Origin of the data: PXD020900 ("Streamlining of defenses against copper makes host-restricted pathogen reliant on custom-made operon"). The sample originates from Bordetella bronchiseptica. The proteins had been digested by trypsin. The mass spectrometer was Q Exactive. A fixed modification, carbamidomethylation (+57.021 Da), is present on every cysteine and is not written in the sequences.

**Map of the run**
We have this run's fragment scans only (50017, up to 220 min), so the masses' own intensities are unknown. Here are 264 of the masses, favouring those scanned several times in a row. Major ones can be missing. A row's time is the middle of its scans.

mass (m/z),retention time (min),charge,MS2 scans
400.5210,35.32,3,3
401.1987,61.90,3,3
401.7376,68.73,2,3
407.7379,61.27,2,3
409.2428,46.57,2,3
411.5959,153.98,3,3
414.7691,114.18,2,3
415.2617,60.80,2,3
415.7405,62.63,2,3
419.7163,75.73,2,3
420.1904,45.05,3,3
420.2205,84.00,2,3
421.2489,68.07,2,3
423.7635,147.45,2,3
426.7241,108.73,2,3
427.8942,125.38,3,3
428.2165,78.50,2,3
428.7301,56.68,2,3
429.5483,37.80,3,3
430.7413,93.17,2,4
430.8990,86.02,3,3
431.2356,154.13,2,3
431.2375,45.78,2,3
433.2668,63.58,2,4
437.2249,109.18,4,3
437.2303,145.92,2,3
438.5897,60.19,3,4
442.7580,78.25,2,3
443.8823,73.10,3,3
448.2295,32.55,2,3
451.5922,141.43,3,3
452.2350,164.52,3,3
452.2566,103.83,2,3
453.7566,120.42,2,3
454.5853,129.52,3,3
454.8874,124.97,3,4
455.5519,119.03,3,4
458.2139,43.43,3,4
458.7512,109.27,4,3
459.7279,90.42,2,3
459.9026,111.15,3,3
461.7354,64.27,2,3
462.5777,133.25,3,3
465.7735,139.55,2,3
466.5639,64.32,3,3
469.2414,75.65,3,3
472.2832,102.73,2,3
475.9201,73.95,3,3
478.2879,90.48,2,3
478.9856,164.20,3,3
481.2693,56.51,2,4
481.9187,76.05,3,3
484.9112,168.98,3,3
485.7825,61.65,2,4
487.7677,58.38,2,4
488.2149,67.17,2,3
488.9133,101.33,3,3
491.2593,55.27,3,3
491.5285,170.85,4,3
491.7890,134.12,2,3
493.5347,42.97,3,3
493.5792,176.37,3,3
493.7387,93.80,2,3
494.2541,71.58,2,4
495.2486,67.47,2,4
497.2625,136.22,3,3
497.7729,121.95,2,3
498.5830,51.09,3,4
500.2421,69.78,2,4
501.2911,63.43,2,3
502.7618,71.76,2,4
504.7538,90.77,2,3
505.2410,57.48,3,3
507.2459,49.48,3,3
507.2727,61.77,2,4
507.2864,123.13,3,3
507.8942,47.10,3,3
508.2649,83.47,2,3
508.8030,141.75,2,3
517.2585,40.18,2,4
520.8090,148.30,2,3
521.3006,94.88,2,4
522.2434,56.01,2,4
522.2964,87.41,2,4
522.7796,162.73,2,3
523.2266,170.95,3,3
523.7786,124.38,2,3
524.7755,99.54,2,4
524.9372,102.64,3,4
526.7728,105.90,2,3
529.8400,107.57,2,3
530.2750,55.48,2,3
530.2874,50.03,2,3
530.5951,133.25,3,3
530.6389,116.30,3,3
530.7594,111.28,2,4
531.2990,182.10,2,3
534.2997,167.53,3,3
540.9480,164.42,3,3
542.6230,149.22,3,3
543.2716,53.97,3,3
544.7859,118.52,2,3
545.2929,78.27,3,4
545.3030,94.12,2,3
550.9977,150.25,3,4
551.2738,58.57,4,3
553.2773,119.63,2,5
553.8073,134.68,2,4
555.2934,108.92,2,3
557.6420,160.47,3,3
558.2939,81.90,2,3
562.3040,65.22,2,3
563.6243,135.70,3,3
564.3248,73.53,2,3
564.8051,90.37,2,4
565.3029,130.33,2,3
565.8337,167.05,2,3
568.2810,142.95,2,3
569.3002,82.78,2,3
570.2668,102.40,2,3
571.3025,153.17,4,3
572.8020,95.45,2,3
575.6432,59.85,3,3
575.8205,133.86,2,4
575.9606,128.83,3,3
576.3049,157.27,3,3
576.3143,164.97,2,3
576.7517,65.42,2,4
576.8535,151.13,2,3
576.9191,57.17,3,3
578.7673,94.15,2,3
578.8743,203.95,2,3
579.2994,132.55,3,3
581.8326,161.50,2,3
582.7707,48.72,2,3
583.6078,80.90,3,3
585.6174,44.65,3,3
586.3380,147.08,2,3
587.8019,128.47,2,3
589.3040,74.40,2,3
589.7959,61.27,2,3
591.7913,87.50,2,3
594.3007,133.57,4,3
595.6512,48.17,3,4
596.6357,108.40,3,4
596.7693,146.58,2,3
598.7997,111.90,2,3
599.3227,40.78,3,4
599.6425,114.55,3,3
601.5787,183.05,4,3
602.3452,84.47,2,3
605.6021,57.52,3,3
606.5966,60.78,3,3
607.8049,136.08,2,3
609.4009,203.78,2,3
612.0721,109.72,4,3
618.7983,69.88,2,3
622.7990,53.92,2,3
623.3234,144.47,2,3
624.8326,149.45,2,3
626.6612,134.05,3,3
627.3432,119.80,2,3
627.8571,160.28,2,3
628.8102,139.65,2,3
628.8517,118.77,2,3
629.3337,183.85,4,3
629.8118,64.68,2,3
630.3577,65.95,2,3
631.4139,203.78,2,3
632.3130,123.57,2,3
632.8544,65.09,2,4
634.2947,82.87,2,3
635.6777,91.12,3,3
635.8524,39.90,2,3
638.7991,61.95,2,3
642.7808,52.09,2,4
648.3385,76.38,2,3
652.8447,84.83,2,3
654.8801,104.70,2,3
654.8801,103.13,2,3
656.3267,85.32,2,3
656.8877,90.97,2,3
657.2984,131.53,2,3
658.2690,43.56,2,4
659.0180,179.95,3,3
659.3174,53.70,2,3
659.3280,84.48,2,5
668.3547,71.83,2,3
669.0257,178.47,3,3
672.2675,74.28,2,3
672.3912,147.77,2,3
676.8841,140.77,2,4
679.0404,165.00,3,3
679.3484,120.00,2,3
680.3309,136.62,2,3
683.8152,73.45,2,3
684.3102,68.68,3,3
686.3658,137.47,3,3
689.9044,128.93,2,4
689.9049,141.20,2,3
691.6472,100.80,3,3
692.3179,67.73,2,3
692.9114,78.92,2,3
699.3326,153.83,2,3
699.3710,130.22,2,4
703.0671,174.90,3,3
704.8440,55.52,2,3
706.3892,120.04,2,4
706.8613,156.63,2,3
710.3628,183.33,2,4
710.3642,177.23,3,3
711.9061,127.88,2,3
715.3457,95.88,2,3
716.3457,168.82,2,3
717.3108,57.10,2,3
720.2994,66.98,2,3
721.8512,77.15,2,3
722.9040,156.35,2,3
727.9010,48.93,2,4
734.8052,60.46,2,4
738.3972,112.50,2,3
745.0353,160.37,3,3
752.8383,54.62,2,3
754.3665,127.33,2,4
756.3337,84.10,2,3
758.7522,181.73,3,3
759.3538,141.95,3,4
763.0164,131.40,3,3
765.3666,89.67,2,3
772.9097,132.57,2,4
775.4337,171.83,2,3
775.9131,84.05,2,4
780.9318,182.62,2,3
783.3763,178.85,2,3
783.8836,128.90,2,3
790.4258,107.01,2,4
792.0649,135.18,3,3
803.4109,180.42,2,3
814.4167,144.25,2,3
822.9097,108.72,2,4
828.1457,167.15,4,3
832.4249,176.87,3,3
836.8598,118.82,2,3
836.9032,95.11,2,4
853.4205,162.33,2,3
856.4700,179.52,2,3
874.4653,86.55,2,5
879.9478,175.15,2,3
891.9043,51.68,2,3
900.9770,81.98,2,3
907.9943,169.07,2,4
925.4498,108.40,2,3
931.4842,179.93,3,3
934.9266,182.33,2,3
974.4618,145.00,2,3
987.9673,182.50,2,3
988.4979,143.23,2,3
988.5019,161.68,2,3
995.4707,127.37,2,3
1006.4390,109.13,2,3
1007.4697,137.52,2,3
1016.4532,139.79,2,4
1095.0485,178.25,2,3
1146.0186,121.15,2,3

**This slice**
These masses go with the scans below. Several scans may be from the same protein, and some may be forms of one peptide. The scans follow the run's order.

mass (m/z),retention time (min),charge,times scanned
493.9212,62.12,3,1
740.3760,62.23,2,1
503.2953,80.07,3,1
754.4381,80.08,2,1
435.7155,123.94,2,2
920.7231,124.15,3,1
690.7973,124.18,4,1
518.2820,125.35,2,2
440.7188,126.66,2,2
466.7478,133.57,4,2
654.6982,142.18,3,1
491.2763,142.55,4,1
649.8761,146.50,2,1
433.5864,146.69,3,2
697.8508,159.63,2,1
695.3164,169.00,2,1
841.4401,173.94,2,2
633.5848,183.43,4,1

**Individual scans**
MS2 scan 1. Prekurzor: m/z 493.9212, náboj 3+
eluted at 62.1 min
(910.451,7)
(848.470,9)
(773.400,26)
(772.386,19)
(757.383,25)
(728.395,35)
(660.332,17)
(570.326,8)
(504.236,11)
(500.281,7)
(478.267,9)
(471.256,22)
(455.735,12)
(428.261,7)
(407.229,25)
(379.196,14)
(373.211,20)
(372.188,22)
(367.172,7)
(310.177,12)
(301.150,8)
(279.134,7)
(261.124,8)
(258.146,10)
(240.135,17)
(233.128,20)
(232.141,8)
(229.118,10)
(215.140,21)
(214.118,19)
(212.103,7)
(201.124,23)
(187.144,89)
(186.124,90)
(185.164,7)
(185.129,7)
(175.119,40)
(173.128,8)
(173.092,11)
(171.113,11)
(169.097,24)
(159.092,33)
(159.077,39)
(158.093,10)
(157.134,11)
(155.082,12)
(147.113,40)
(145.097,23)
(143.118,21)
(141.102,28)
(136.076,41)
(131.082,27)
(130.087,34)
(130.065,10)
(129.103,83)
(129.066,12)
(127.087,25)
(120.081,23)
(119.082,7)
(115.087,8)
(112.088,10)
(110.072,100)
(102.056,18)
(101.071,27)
Matched peaks:
* 147.113 = y1 +K
* 310.177 = y2 +Y
* 407.229 = y3 +P
* 478.267 = y4 +A
* 773.400 = y7 +GTH
* 910.451 = y8 +H
* 455.735 = y8^2
* 214.118 = b2 +NV
* 129.103 = y1-H2O
* 130.087 = y1-NH3
* 186.124 = a2
* 367.172 = internal GTHA
* 110.072 = H immonium
* 136.076 = Y immonium
* 159.092 = W immonium
Possible sequences:
#1 NVVAWHGTHAPYK - 99%

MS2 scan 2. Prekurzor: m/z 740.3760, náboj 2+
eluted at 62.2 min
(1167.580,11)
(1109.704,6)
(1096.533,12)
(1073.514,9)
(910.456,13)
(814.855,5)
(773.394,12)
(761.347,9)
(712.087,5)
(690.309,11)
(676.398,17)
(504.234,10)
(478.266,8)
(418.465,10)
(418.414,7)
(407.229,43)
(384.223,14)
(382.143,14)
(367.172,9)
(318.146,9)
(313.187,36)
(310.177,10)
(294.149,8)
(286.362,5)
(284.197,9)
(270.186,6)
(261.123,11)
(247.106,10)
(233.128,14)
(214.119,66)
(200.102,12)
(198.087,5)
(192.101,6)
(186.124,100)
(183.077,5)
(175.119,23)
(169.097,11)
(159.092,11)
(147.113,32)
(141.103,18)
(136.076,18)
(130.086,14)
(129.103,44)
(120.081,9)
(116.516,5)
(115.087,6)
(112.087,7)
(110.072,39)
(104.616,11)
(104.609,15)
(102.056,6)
The same neutral mass as scan 1, in a different charge state and at about the same time. Shared peaks include scan 1's b2, y1, y2, y3, y4, y7 and y8.
Matched peaks:
* 147.113 = y1 +K
* 310.177 = y2 +Y
* 407.229 = y3 +P
* 478.266 = y4 +A
* 773.394 = y7 +GTH
* 910.456 = y8 +H
* 1096.533 = y9 +W
* 1167.580 = y10 +A
* 214.119 = b2 +NV
* 313.187 = b3 +V
* 384.223 = b4 +A
* 129.103 = y1-H2O
* 130.086 = y1-NH3
* 186.124 = a2
* 141.103 = internal AP-CO
* 169.097 = internal AP
* 233.128 = internal PY-CO
* 261.123 = internal PY
* 367.172 = internal GTHA
* 110.072 = H immonium
* 136.076 = Y immonium
* 159.092 = W immonium
Possible sequences:
#1 NVVAWHGTHAPYK - 99%

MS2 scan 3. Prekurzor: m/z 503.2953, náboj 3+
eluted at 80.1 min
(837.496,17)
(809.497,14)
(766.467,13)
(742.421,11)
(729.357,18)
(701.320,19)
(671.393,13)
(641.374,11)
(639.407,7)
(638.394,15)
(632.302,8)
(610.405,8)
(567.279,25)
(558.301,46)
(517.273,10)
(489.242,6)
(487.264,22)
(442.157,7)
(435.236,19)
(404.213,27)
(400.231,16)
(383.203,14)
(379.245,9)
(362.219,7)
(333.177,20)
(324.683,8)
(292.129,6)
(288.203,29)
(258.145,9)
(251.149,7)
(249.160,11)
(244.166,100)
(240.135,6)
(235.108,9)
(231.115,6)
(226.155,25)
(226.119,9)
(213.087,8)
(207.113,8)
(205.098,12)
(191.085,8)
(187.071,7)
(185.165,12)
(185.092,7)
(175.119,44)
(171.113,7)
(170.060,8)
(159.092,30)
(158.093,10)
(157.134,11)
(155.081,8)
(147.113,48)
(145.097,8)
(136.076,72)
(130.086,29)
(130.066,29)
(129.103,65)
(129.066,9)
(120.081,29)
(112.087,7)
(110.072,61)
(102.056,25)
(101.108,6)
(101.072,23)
Matched peaks:
* 175.119 = y1 +R
* 400.231 = y3 +PQ
* 487.264 = y4 +S
* 558.301 = y5 +A
* 671.393 = y6 +L
* 742.421 = y7 +A
* 638.394 = b6
* 766.467 = b7 +Q
* 837.496 = b8 +A
* 158.093 = y1-NH3
* 383.203 = y3-NH3
* 185.165 = a2
* 610.405 = a6
* 809.497 = a8
* 101.072 = Q immonium
* 112.087 = R-NH3 immonium
Possible sequences:
#1 VIRPTAQALASPQR - 99%
Apparently also in the isolation window: KIHWM[Oxidation]EVYAGEK (3+, m/z 502.92): y1 147.113, y3 333.177, b3 379.245, y4 404.213, y5 567.279

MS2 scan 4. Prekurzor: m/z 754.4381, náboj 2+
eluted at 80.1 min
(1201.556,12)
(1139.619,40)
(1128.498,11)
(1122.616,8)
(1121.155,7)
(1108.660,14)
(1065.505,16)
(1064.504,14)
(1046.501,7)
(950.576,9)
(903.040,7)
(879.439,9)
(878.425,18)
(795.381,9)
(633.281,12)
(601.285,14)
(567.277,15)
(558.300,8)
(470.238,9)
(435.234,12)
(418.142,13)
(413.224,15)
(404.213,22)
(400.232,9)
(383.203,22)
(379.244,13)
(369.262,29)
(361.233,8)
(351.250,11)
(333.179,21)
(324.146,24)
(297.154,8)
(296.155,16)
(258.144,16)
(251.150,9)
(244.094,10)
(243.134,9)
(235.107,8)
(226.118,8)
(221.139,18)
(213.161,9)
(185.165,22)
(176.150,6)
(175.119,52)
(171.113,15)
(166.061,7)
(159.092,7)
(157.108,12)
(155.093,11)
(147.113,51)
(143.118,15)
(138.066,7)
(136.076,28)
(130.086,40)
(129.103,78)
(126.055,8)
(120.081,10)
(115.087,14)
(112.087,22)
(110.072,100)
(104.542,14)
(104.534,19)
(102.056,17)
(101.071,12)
The same neutral mass as scan 3, at another charge and at about the same time. Shared peaks include scan 3's y1, y3 and y5.
Matched peaks:
* 175.119 = y1 +R
* 400.232 = y3 +PQ
* 558.300 = y5 +AS
* 1139.619 = y11
* 213.161 = b2 +VI
* 369.262 = b3 +R
* 950.576 = b9
* 1108.660 = b11 +AS
* 157.108 = y1-H2O
* 383.203 = y3-NH3
* 470.238 = y4-NH3
* 351.250 = b3-H2O
* 185.165 = a2
* 101.071 = Q immonium
* 112.087 = R-NH3 immonium
Possible sequences:
#1 VIRPTAQALASPQR - 90%
Apparently also in the isolation window: KIHWM[Oxidation]EVYAGEK (2+, m/z 753.87): y1 147.113, y3 333.179, b3 379.244, y4 404.213, y5 567.277

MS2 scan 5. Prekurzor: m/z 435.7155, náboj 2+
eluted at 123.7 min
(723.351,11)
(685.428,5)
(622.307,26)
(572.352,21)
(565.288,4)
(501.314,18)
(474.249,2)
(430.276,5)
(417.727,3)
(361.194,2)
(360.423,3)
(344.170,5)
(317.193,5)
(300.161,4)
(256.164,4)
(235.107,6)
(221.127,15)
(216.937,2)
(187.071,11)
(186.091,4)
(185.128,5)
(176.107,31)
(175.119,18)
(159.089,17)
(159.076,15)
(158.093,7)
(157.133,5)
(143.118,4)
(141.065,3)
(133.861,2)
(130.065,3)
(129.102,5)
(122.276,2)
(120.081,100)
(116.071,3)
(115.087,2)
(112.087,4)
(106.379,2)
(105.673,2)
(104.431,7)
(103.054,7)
Matched peaks:
* 175.119 = y1 +R
* 361.194 = y2 +W
* 565.288 = y4 +GF
* 622.307 = y5 +G
* 723.351 = y6 +T
* 158.093 = y1-NH3
* 344.170 = y2-NH3
* 221.127 = a2
* 141.065 = internal TG-H2O
* 159.076 = internal TG
* 112.087 = R-NH3 immonium
* 120.081 = F immonium
* 159.089 = W immonium
Possible sequences:
#1 FTGGFWR - 99%
Apparently also in the isolation window: DALAALAAR (2+, m/z 436.25): b2 187.071, y3 317.193, y4 430.276, y5 501.314, y6 572.352, y7 685.428

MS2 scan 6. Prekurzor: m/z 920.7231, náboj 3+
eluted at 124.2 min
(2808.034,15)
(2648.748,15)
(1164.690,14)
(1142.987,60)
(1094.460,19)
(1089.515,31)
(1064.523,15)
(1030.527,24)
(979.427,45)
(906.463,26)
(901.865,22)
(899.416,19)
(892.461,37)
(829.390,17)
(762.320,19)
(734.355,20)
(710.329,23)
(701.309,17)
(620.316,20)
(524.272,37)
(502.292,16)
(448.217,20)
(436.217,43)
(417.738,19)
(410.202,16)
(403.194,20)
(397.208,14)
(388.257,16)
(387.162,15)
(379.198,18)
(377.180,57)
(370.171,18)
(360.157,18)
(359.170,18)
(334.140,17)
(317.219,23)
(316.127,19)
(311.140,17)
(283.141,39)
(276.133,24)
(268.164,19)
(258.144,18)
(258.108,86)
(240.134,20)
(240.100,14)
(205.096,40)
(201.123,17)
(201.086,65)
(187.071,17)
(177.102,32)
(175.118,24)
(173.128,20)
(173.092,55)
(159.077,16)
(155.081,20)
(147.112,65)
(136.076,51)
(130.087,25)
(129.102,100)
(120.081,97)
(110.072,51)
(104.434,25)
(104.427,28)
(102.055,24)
Matched peaks:
* 147.112 = y1 +K
* 524.272 = y4 +TFE
* 710.329 = y6 +AD
* 979.427 = y9 +GPD
* 901.865 = y16^2
* 1094.460 = y21^2
* 1142.987 = y22^2 +P
* 201.086 = b2 +AE
* 258.108 = b3 +G
* 129.102 = y1-H2O
* 130.087 = y1-NH3
* 258.144 = y2-H2O
* 240.100 = b3-H2O
* 387.162 = b4-H2O
* 173.092 = a2
* 276.133 = internal GFA
* 283.141 = internal APGG
* 316.127 = internal EGF-H2O
* 334.140 = internal EGF
* 370.171 = internal PGGAS
* 102.055 = E immonium
* 110.072 = H immonium
* 120.081 = F immonium
Possible sequences:
#1 AEGFAPGGASLHNCMSGHGPDADTFEK - 90%

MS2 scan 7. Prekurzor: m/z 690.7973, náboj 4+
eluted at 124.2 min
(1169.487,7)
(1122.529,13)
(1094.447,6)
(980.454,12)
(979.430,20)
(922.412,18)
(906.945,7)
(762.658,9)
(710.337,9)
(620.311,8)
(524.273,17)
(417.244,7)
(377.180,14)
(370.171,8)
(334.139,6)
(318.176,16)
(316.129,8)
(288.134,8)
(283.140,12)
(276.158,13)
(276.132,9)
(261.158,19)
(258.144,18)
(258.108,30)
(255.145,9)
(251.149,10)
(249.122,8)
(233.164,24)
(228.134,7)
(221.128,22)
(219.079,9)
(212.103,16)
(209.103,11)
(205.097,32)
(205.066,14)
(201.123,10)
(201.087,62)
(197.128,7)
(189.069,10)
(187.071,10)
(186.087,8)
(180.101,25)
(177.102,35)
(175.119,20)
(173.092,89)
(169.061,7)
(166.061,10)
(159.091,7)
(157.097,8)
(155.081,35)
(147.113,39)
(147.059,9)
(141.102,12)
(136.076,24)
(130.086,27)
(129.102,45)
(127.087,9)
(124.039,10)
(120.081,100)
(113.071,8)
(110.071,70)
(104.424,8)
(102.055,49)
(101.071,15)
The same neutral mass as scan 6, at another charge and at about the same time. Recurring here: scan 6's b2, b3, y1, y4, y6, y9 and y21^2.
Matched peaks:
* 147.113 = y1 +K
* 276.158 = y2 +E
* 524.273 = y4 +TF
* 710.337 = y6 +AD
* 922.412 = y8 +PD
* 979.430 = y9 +G
* 1094.447 = y21^2
* 201.087 = b2 +AE
* 258.108 = b3 +G
* 1169.487 = b24^2
* 129.102 = y1-H2O
* 130.086 = y1-NH3
* 258.144 = y2-H2O
* 173.092 = a2
* 127.087 = internal PG-CO
* 155.081 = internal PG
* 169.061 = internal EG-H2O
* 177.102 = internal GF-CO
* 186.087 = internal GGA
* 187.071 = internal EG
* 201.123 = internal SL
* 205.097 = internal GF
* 212.103 = internal PGG
* 219.079 = internal MS
* 221.128 = internal TF-CO
* 249.122 = internal TF
* 251.149 = internal LH
* 276.132 = internal GFA
* 283.140 = internal APGG
* 316.129 = internal EGF-H2O
* 334.139 = internal EGF
* 370.171 = internal PGGAS
* 102.055 = E immonium
* 110.071 = H immonium
* 120.081 = F immonium
Possible sequences:
#1 AEGFAPGGASLHNCMSGHGPDADTFEK - 90%

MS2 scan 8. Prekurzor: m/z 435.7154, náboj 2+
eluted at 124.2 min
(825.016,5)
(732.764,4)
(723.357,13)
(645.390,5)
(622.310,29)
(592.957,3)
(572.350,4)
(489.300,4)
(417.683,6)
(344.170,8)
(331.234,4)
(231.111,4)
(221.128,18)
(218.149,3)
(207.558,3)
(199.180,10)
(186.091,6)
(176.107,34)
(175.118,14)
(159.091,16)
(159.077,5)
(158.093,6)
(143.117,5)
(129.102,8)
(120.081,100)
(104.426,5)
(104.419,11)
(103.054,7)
Same precursor as scan 5. The peaks in common include scan 5's y1, y5 and y6.
Matched peaks:
* 175.118 = y1 +R
* 622.310 = y5
* 723.357 = y6 +T
* 158.093 = y1-NH3
* 344.170 = y2-NH3
* 231.111 = b2-H2O
* 221.128 = a2
* 159.077 = internal TG
* 120.081 = F immonium
* 159.091 = W immonium
Possible sequences:
#1 FTGGFWR - 95%

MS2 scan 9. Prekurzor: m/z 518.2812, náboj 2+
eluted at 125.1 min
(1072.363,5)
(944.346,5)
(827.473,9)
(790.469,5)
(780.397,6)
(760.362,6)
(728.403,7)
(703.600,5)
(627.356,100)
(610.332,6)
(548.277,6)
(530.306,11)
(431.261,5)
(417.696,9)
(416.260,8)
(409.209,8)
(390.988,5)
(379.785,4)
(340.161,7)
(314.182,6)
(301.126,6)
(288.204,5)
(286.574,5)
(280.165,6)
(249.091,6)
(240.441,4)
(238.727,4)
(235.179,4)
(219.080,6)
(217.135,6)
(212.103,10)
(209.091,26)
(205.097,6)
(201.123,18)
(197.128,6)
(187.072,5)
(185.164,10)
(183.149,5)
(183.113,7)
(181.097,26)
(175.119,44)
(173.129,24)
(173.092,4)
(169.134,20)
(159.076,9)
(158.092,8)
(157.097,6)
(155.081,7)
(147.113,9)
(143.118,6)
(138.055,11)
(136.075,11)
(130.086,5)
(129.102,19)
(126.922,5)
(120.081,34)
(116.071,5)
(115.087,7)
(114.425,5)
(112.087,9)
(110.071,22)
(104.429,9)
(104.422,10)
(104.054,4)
Matched peaks:
* 175.119 = y1 +R
* 288.204 = y2 +L
* 416.260 = y3 +Q
* 530.306 = y4 +N
* 627.356 = y5 +P
* 314.182 = y5^2
* 728.403 = y6 +T
* 827.473 = y7 +V
* 209.091 = b2 +[Gln->pyro-Glu]-QP
* 409.209 = b4 +VT
* 158.092 = y1-NH3
* 610.332 = y5-NH3
* 181.097 = a2
* 280.165 = a3
* 340.161 = internal PNQ
* 112.087 = R-NH3 immonium
Possible sequences:
#1 [Gln->pyro-Glu]-QPVTPNQLR - 99%

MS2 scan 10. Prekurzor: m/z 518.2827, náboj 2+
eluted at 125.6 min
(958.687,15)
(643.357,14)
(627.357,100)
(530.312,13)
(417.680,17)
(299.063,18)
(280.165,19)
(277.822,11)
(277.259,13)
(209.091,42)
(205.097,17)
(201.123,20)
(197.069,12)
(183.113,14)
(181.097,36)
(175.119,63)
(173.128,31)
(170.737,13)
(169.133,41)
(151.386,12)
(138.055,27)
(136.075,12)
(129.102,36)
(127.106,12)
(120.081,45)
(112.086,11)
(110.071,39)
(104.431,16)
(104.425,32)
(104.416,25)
Same precursor as scan 9. Shared peaks include that scan's b2, y1, y4 and y5.
Matched peaks:
* 175.119 = y1 +R
* 530.312 = y4 +NQL
* 627.357 = y5 +P
* 209.091 = b2 +[Gln->pyro-Glu]-QP
* 181.097 = a2
* 280.165 = a3
* 112.086 = R-NH3 immonium
Possible sequences:
#1 [Gln->pyro-Glu]-QPVTPNQLR - 98%

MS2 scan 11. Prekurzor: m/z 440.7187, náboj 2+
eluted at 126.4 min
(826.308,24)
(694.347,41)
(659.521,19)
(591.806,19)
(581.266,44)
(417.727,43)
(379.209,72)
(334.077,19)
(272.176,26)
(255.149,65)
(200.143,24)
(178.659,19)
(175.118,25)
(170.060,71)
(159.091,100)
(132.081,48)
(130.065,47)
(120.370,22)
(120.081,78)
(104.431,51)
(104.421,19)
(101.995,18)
Matched peaks:
* 175.118 = y1 +R
* 379.209 = y3 +FG
* 581.266 = y5 +SD
* 694.347 = y6 +L
* 272.176 = a2
* 120.081 = F immonium
* 159.091 = W immonium
Possible sequences:
#1 WLSDFGR - 99%

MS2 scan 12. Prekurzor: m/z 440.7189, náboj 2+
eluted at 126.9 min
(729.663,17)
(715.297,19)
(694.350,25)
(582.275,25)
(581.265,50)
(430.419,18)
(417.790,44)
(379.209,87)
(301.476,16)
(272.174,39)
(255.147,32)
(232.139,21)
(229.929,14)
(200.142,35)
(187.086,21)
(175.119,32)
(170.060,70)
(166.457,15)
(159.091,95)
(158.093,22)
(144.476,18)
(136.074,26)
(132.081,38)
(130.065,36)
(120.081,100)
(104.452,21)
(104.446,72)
Same precursor as scan 11. Shared peaks include scan 11's y1, y3, y5 and y6.
Matched peaks:
* 175.119 = y1 +R
* 232.139 = y2 +G
* 379.209 = y3 +F
* 581.265 = y5 +SD
* 694.350 = y6 +L
* 158.093 = y1-NH3
* 272.174 = a2
* 120.081 = F immonium
* 159.091 = W immonium
Possible sequences:
#1 WLSDFGR - 99%

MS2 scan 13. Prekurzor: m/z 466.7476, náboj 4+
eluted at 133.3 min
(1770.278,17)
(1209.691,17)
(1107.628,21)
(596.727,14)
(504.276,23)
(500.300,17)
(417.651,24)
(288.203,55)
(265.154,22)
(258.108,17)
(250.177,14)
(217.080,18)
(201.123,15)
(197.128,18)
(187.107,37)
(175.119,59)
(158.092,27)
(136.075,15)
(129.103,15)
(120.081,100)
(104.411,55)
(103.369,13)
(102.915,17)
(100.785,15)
Matched peaks: none
Possible sequences: not identified

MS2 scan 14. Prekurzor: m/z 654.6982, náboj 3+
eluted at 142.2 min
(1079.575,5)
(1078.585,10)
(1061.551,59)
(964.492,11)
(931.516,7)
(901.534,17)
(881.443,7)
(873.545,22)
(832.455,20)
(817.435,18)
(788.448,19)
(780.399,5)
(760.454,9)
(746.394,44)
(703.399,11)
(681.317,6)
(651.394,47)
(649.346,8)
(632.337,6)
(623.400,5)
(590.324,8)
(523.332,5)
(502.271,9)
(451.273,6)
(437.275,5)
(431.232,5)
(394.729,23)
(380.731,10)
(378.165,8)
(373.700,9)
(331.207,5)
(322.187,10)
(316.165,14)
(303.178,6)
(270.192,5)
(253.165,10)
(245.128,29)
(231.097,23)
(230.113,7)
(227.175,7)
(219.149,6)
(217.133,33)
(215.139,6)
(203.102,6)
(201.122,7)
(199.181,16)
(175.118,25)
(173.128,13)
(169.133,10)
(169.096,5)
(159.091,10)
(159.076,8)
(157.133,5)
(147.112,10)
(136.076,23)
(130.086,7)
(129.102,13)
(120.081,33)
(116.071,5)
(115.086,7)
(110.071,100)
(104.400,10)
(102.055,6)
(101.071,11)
Matched peaks:
* 175.118 = y1 +R
* 303.178 = y2 +Q
* 431.232 = y4 +GA
* 502.271 = y5 +A
* 649.346 = y6 +F
* 746.394 = y7 +P
* 373.700 = y7^2
* 817.435 = y8 +A
* 964.492 = y9 +F
* 1061.551 = y10 +P
* 270.192 = b2 +IR
* 523.332 = b5 +PGV
* 651.394 = b6 +Q
* 788.448 = b7 +H
* 394.729 = b7^2
* 901.534 = b8 +L
* 451.273 = b8^2
* 253.165 = b2-NH3
* 623.400 = a6
* 760.454 = a7
* 873.545 = a8
* 169.096 = internal AP
* 217.133 = internal PF-CO
* 245.128 = internal PF
* 316.165 = internal PFA
* 101.071 = Q immonium
* 110.071 = H immonium
* 120.081 = F immonium
Possible sequences:
#1 IRPGVQHLPFAPFAGAQR - 99%

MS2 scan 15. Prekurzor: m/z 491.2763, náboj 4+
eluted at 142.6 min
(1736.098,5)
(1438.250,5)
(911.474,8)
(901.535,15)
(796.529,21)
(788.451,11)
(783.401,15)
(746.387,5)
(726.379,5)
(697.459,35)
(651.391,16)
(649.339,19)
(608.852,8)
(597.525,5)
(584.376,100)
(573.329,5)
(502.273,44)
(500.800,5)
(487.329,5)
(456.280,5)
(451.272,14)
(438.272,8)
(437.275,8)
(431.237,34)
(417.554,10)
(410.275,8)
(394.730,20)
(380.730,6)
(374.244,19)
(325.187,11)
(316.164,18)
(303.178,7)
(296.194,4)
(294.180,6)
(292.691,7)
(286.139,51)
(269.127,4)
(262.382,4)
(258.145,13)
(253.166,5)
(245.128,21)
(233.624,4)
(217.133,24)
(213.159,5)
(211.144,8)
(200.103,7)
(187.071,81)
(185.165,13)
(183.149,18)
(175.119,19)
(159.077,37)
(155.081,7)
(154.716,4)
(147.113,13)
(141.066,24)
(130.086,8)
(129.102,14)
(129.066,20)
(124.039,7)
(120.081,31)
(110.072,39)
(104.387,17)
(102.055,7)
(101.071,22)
The same neutral mass as scan 14, at another charge and at about the same time. Shared peaks include scan 14's b8, b8^2, y1, y2, y4, y5, y6 and y7.
Matched peaks:
* 175.119 = y1 +R
* 303.178 = y2 +Q
* 431.237 = y4 +GA
* 502.273 = y5 +A
* 649.339 = y6 +F
* 746.387 = y7 +P
* 651.391 = b6
* 788.451 = b7 +H
* 394.730 = b7^2
* 901.535 = b8 +L
* 451.272 = b8^2
* 573.329 = b10^2 +PF
* 608.852 = b11^2 +A
* 253.166 = b2-NH3
* 200.103 = internal AGA
* 316.164 = internal PFA
* 101.071 = Q immonium
* 110.072 = H immonium
* 120.081 = F immonium
Possible sequences:
#1 IRPGVQHLPFAPFAGAQR - 99%
Apparently also in the isolation window: GEVLPIGGLK (2+, m/z 491.80): y1 147.113, b2 187.071, b3 286.139, y6 584.376, y7 697.459, y8 796.529

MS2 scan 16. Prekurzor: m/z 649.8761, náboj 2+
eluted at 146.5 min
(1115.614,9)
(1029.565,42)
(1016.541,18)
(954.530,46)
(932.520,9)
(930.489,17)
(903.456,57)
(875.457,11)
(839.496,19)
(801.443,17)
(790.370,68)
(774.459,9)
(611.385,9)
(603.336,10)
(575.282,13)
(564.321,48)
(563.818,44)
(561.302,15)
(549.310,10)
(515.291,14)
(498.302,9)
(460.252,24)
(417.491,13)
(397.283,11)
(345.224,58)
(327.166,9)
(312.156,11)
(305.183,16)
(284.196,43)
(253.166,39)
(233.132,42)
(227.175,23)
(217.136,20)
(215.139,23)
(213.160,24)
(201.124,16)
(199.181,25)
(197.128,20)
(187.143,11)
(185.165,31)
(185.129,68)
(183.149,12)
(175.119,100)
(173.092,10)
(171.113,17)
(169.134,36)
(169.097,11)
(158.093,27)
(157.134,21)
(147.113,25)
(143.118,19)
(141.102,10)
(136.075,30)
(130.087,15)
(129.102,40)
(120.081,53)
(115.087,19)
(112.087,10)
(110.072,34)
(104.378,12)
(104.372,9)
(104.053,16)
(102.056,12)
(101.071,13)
Matched peaks:
* 175.119 = y1 +R
* 345.224 = y3 +VA
* 460.252 = y4 +D
* 575.282 = y5 +D
* 801.443 = y7 +LL
* 930.489 = y8 +E
* 1029.565 = y9 +V
* 515.291 = y9^2
* 498.302 = b4
* 611.385 = b5 +L
* 839.496 = b7 +LD
* 954.530 = b8 +D
* 158.093 = y1-NH3
* 253.166 = b2-NH3
* 102.056 = E immonium
* 112.087 = R-NH3 immonium
Possible sequences:
#1 LRVELLDDVAR - 99%
Apparently also in the isolation window: IAVILGGDEVASR (2+, m/z 650.37): b2 185.129, b3 284.196, b4 397.283, y5 561.302, y8 790.370, y9 903.456, y10 1016.541, y11 1115.614

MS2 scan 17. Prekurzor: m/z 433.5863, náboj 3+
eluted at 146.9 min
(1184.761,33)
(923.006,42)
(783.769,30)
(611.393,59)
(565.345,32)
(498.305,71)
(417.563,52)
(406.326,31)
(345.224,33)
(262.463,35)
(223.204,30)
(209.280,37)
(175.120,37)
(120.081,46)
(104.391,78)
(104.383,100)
The same neutral mass as scan 16, in a different charge state and at about the same time. Shared peaks include scan 16's b4, b5, y1 and y3.
Matched peaks:
* 175.120 = y1 +R
* 345.224 = y3 +VA
* 498.305 = b4
* 611.393 = b5 +L
Possible sequences:
#1 LRVELLDDVAR - 90%

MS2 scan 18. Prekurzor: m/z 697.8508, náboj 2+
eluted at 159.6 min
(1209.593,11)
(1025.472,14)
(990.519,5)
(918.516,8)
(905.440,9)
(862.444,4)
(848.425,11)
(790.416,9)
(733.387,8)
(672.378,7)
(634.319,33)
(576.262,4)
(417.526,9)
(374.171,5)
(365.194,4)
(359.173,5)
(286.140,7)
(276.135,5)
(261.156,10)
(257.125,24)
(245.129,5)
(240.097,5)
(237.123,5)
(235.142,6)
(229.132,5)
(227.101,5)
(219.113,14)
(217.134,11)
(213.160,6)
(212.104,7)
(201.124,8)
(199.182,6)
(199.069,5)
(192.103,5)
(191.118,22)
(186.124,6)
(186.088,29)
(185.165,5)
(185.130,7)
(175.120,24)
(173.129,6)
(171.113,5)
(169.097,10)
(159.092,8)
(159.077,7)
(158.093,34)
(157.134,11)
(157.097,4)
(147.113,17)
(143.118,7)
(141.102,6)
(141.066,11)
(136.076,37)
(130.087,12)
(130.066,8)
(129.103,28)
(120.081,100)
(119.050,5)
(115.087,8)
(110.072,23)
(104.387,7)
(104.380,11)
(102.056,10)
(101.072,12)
Matched peaks: none
Possible sequences: no peptide assigned

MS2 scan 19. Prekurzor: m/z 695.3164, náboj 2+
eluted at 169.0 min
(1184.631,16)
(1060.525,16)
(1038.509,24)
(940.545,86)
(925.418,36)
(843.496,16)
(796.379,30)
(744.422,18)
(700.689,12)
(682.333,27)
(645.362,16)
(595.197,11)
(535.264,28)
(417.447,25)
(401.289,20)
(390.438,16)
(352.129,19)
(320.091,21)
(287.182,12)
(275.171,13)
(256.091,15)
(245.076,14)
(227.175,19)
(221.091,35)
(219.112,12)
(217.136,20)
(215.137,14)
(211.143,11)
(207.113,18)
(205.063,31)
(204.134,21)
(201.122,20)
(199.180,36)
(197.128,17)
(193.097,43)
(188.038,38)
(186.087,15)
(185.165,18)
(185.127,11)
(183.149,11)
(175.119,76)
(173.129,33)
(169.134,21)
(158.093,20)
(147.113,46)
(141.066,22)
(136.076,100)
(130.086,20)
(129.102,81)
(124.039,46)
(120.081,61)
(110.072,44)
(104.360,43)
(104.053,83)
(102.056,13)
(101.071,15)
Matched peaks:
* 175.119 = y1 +R
* 535.264 = y5
* 682.333 = y6 +F
* 796.379 = y7 +N
* 925.418 = y8 +E
* 1038.509 = y9 +L
* 221.091 = b2 +GY
* 352.129 = b3 +M
* 158.093 = y1-NH3
* 193.097 = a2
* 102.056 = E immonium
* 104.053 = M immonium
* 120.081 = F immonium
* 136.076 = Y immonium
Possible sequences:
#1 GYMLENFGTAMR - 99%
Apparently also in the isolation window: GM[Oxidation]DEPVVEDILR (2+, m/z 694.84): b2 205.063, b3 320.091, y3 401.289, y6 744.422, y7 843.496, y8 940.545

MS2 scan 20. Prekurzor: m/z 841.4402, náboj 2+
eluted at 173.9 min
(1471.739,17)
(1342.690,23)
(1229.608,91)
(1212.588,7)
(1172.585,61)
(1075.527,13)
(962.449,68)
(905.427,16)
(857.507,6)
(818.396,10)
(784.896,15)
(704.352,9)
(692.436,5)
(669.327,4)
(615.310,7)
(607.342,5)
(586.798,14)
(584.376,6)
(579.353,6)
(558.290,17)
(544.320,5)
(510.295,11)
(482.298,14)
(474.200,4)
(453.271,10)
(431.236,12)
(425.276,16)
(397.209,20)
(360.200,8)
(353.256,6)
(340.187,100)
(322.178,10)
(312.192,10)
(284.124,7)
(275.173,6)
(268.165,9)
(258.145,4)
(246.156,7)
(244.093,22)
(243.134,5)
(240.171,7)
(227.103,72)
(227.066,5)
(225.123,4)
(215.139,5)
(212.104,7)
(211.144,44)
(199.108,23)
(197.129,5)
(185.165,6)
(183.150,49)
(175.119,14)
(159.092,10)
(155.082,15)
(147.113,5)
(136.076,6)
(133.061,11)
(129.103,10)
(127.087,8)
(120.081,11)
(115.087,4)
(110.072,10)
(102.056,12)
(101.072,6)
Matched peaks:
* 175.119 = y1 +R
* 246.156 = y2 +A
* 360.200 = y3 +N
* 431.236 = y4 +A
* 544.320 = y5 +L
* 704.352 = y6 +C
* 818.396 = y7 +N
* 905.427 = y8 +S
* 962.449 = y9 +G
* 1075.527 = y10 +I
* 1172.585 = y11 +P
* 586.798 = y11^2
* 1229.608 = y12 +G
* 615.310 = y12^2
* 1342.690 = y13 +L
* 1471.739 = y14 +E
* 784.896 = y15^2 +P
* 211.144 = b2 +LP
* 340.187 = b3 +E
* 453.271 = b4 +L
* 510.295 = b5 +G
* 607.342 = b6 +P
* 1212.588 = y12-NH3
* 322.178 = b3-H2O
* 183.150 = a2
* 312.192 = a3
* 425.276 = a4
* 482.298 = a5
* 579.353 = a6
* 127.087 = internal GP-CO
* 155.082 = internal GP
* 199.108 = internal PE-CO
* 215.139 = internal EL-CO
* 225.123 = internal EL-H2O
* 227.103 = internal PE
* 243.134 = internal EL
* 258.145 = internal IGS
* 268.165 = internal LGP
* 397.209 = internal PELG
* 102.056 = E immonium
Possible sequences:
#1 LPELGPIGSNCLANAR - 99%

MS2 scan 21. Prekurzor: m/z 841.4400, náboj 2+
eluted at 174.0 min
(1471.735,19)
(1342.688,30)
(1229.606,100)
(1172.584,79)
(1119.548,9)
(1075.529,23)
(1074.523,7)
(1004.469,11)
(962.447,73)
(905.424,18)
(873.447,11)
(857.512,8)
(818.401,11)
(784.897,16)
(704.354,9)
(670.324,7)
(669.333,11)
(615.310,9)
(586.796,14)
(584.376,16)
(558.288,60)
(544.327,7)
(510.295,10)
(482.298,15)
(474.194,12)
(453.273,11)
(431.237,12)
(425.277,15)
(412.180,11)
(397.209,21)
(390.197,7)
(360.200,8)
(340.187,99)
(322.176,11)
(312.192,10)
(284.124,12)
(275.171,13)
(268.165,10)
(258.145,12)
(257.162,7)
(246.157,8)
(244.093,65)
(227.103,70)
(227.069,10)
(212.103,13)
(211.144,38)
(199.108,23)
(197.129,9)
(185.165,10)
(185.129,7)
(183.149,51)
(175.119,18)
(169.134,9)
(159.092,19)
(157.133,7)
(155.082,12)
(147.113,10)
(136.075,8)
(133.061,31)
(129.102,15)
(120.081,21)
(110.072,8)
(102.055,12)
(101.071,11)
Same precursor as scan 20 and at about the same time. Recurring here: scan 20's y10, y11, y11^2, y12, y12^2, y13, y14 and y15^2.
Matched peaks:
* 175.119 = y1 +R
* 246.157 = y2 +A
* 360.200 = y3 +N
* 431.237 = y4 +A
* 544.327 = y5 +L
* 704.354 = y6 +C
* 818.401 = y7 +N
* 905.424 = y8 +S
* 962.447 = y9 +G
* 1075.529 = y10 +I
* 1172.584 = y11 +P
* 586.796 = y11^2
* 1229.606 = y12 +G
* 615.310 = y12^2
* 1342.688 = y13 +L
* 1471.735 = y14 +E
* 784.897 = y15^2 +P
* 211.144 = b2 +LP
* 340.187 = b3 +E
* 453.273 = b4 +L
* 510.295 = b5 +G
* 322.176 = b3-H2O
* 183.149 = a2
* 312.192 = a3
* 425.277 = a4
* 482.298 = a5
* 155.082 = internal GP
* 157.133 = internal LA-CO
* 185.129 = internal LA
* 199.108 = internal PE-CO
* 227.103 = internal PE
* 258.145 = internal IGS
* 268.165 = internal LGP
* 397.209 = internal PELG
* 102.055 = E immonium
Possible sequences:
#1 LPELGPIGSNCLANAR - 99%

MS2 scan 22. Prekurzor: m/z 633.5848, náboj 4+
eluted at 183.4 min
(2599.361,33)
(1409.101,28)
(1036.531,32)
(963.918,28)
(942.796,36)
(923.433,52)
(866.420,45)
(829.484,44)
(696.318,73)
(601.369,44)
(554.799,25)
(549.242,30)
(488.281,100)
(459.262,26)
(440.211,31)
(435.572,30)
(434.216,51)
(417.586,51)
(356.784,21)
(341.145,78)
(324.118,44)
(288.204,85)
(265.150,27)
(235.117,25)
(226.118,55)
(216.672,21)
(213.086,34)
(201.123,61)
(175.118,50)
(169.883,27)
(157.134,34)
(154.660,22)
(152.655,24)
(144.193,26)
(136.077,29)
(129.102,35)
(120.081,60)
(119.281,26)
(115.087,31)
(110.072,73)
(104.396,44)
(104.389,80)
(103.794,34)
Matched peaks: none
Possible sequences: unassigned
Seems to contain ions of: ETLGGLFDGAMR (2+, m/z 633.81): y1 175.118, y4 434.216, y5 549.242, y6 696.318, y8 866.420, y10 1036.531

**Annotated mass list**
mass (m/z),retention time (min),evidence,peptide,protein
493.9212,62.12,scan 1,NVVAWHGTHAPYK,hmgA
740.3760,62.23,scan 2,NVVAWHGTHAPYK,hmgA
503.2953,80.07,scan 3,VIRPTAQALASPQR,hmgA
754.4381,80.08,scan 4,VIRPTAQALASPQR,hmgA
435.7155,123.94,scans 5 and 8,FTGGFWR,hmgA
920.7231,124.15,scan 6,AEGFAPGGASLHNCMSGHGPDADTFEK,hmgA
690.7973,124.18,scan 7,AEGFAPGGASLHNCMSGHGPDADTFEK,hmgA
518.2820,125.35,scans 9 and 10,[Gln->pyro-Glu]-QPVTPNQLR,hmgA
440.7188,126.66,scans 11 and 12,WLSDFGR,hmgA
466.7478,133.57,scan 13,no label,-
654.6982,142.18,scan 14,IRPGVQHLPFAPFAGAQR,hmgA
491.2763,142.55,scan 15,IRPGVQHLPFAPFAGAQR,hmgA
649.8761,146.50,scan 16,LRVELLDDVAR,hmgA
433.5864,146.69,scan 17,LRVELLDDVAR,hmgA
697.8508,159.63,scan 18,no label,-
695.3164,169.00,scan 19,GYMLENFGTAMR,hmgA
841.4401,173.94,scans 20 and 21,LPELGPIGSNCLANAR,hmgA
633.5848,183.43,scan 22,no label,-

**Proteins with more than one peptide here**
- Scans 1, 2, 3, 4, 5, 6, 7, 8, 9, 10, 11, 12, 14, 15, 16, 17, 19, 20 and 21: 10 peptides of Homogentisate 1,2-dioxygenase (hmgA, Q7WNZ3). These scans cover residues 61-94, 183-221, 243-249, 258-270, 348-374 and 399-412 of its 432 residues.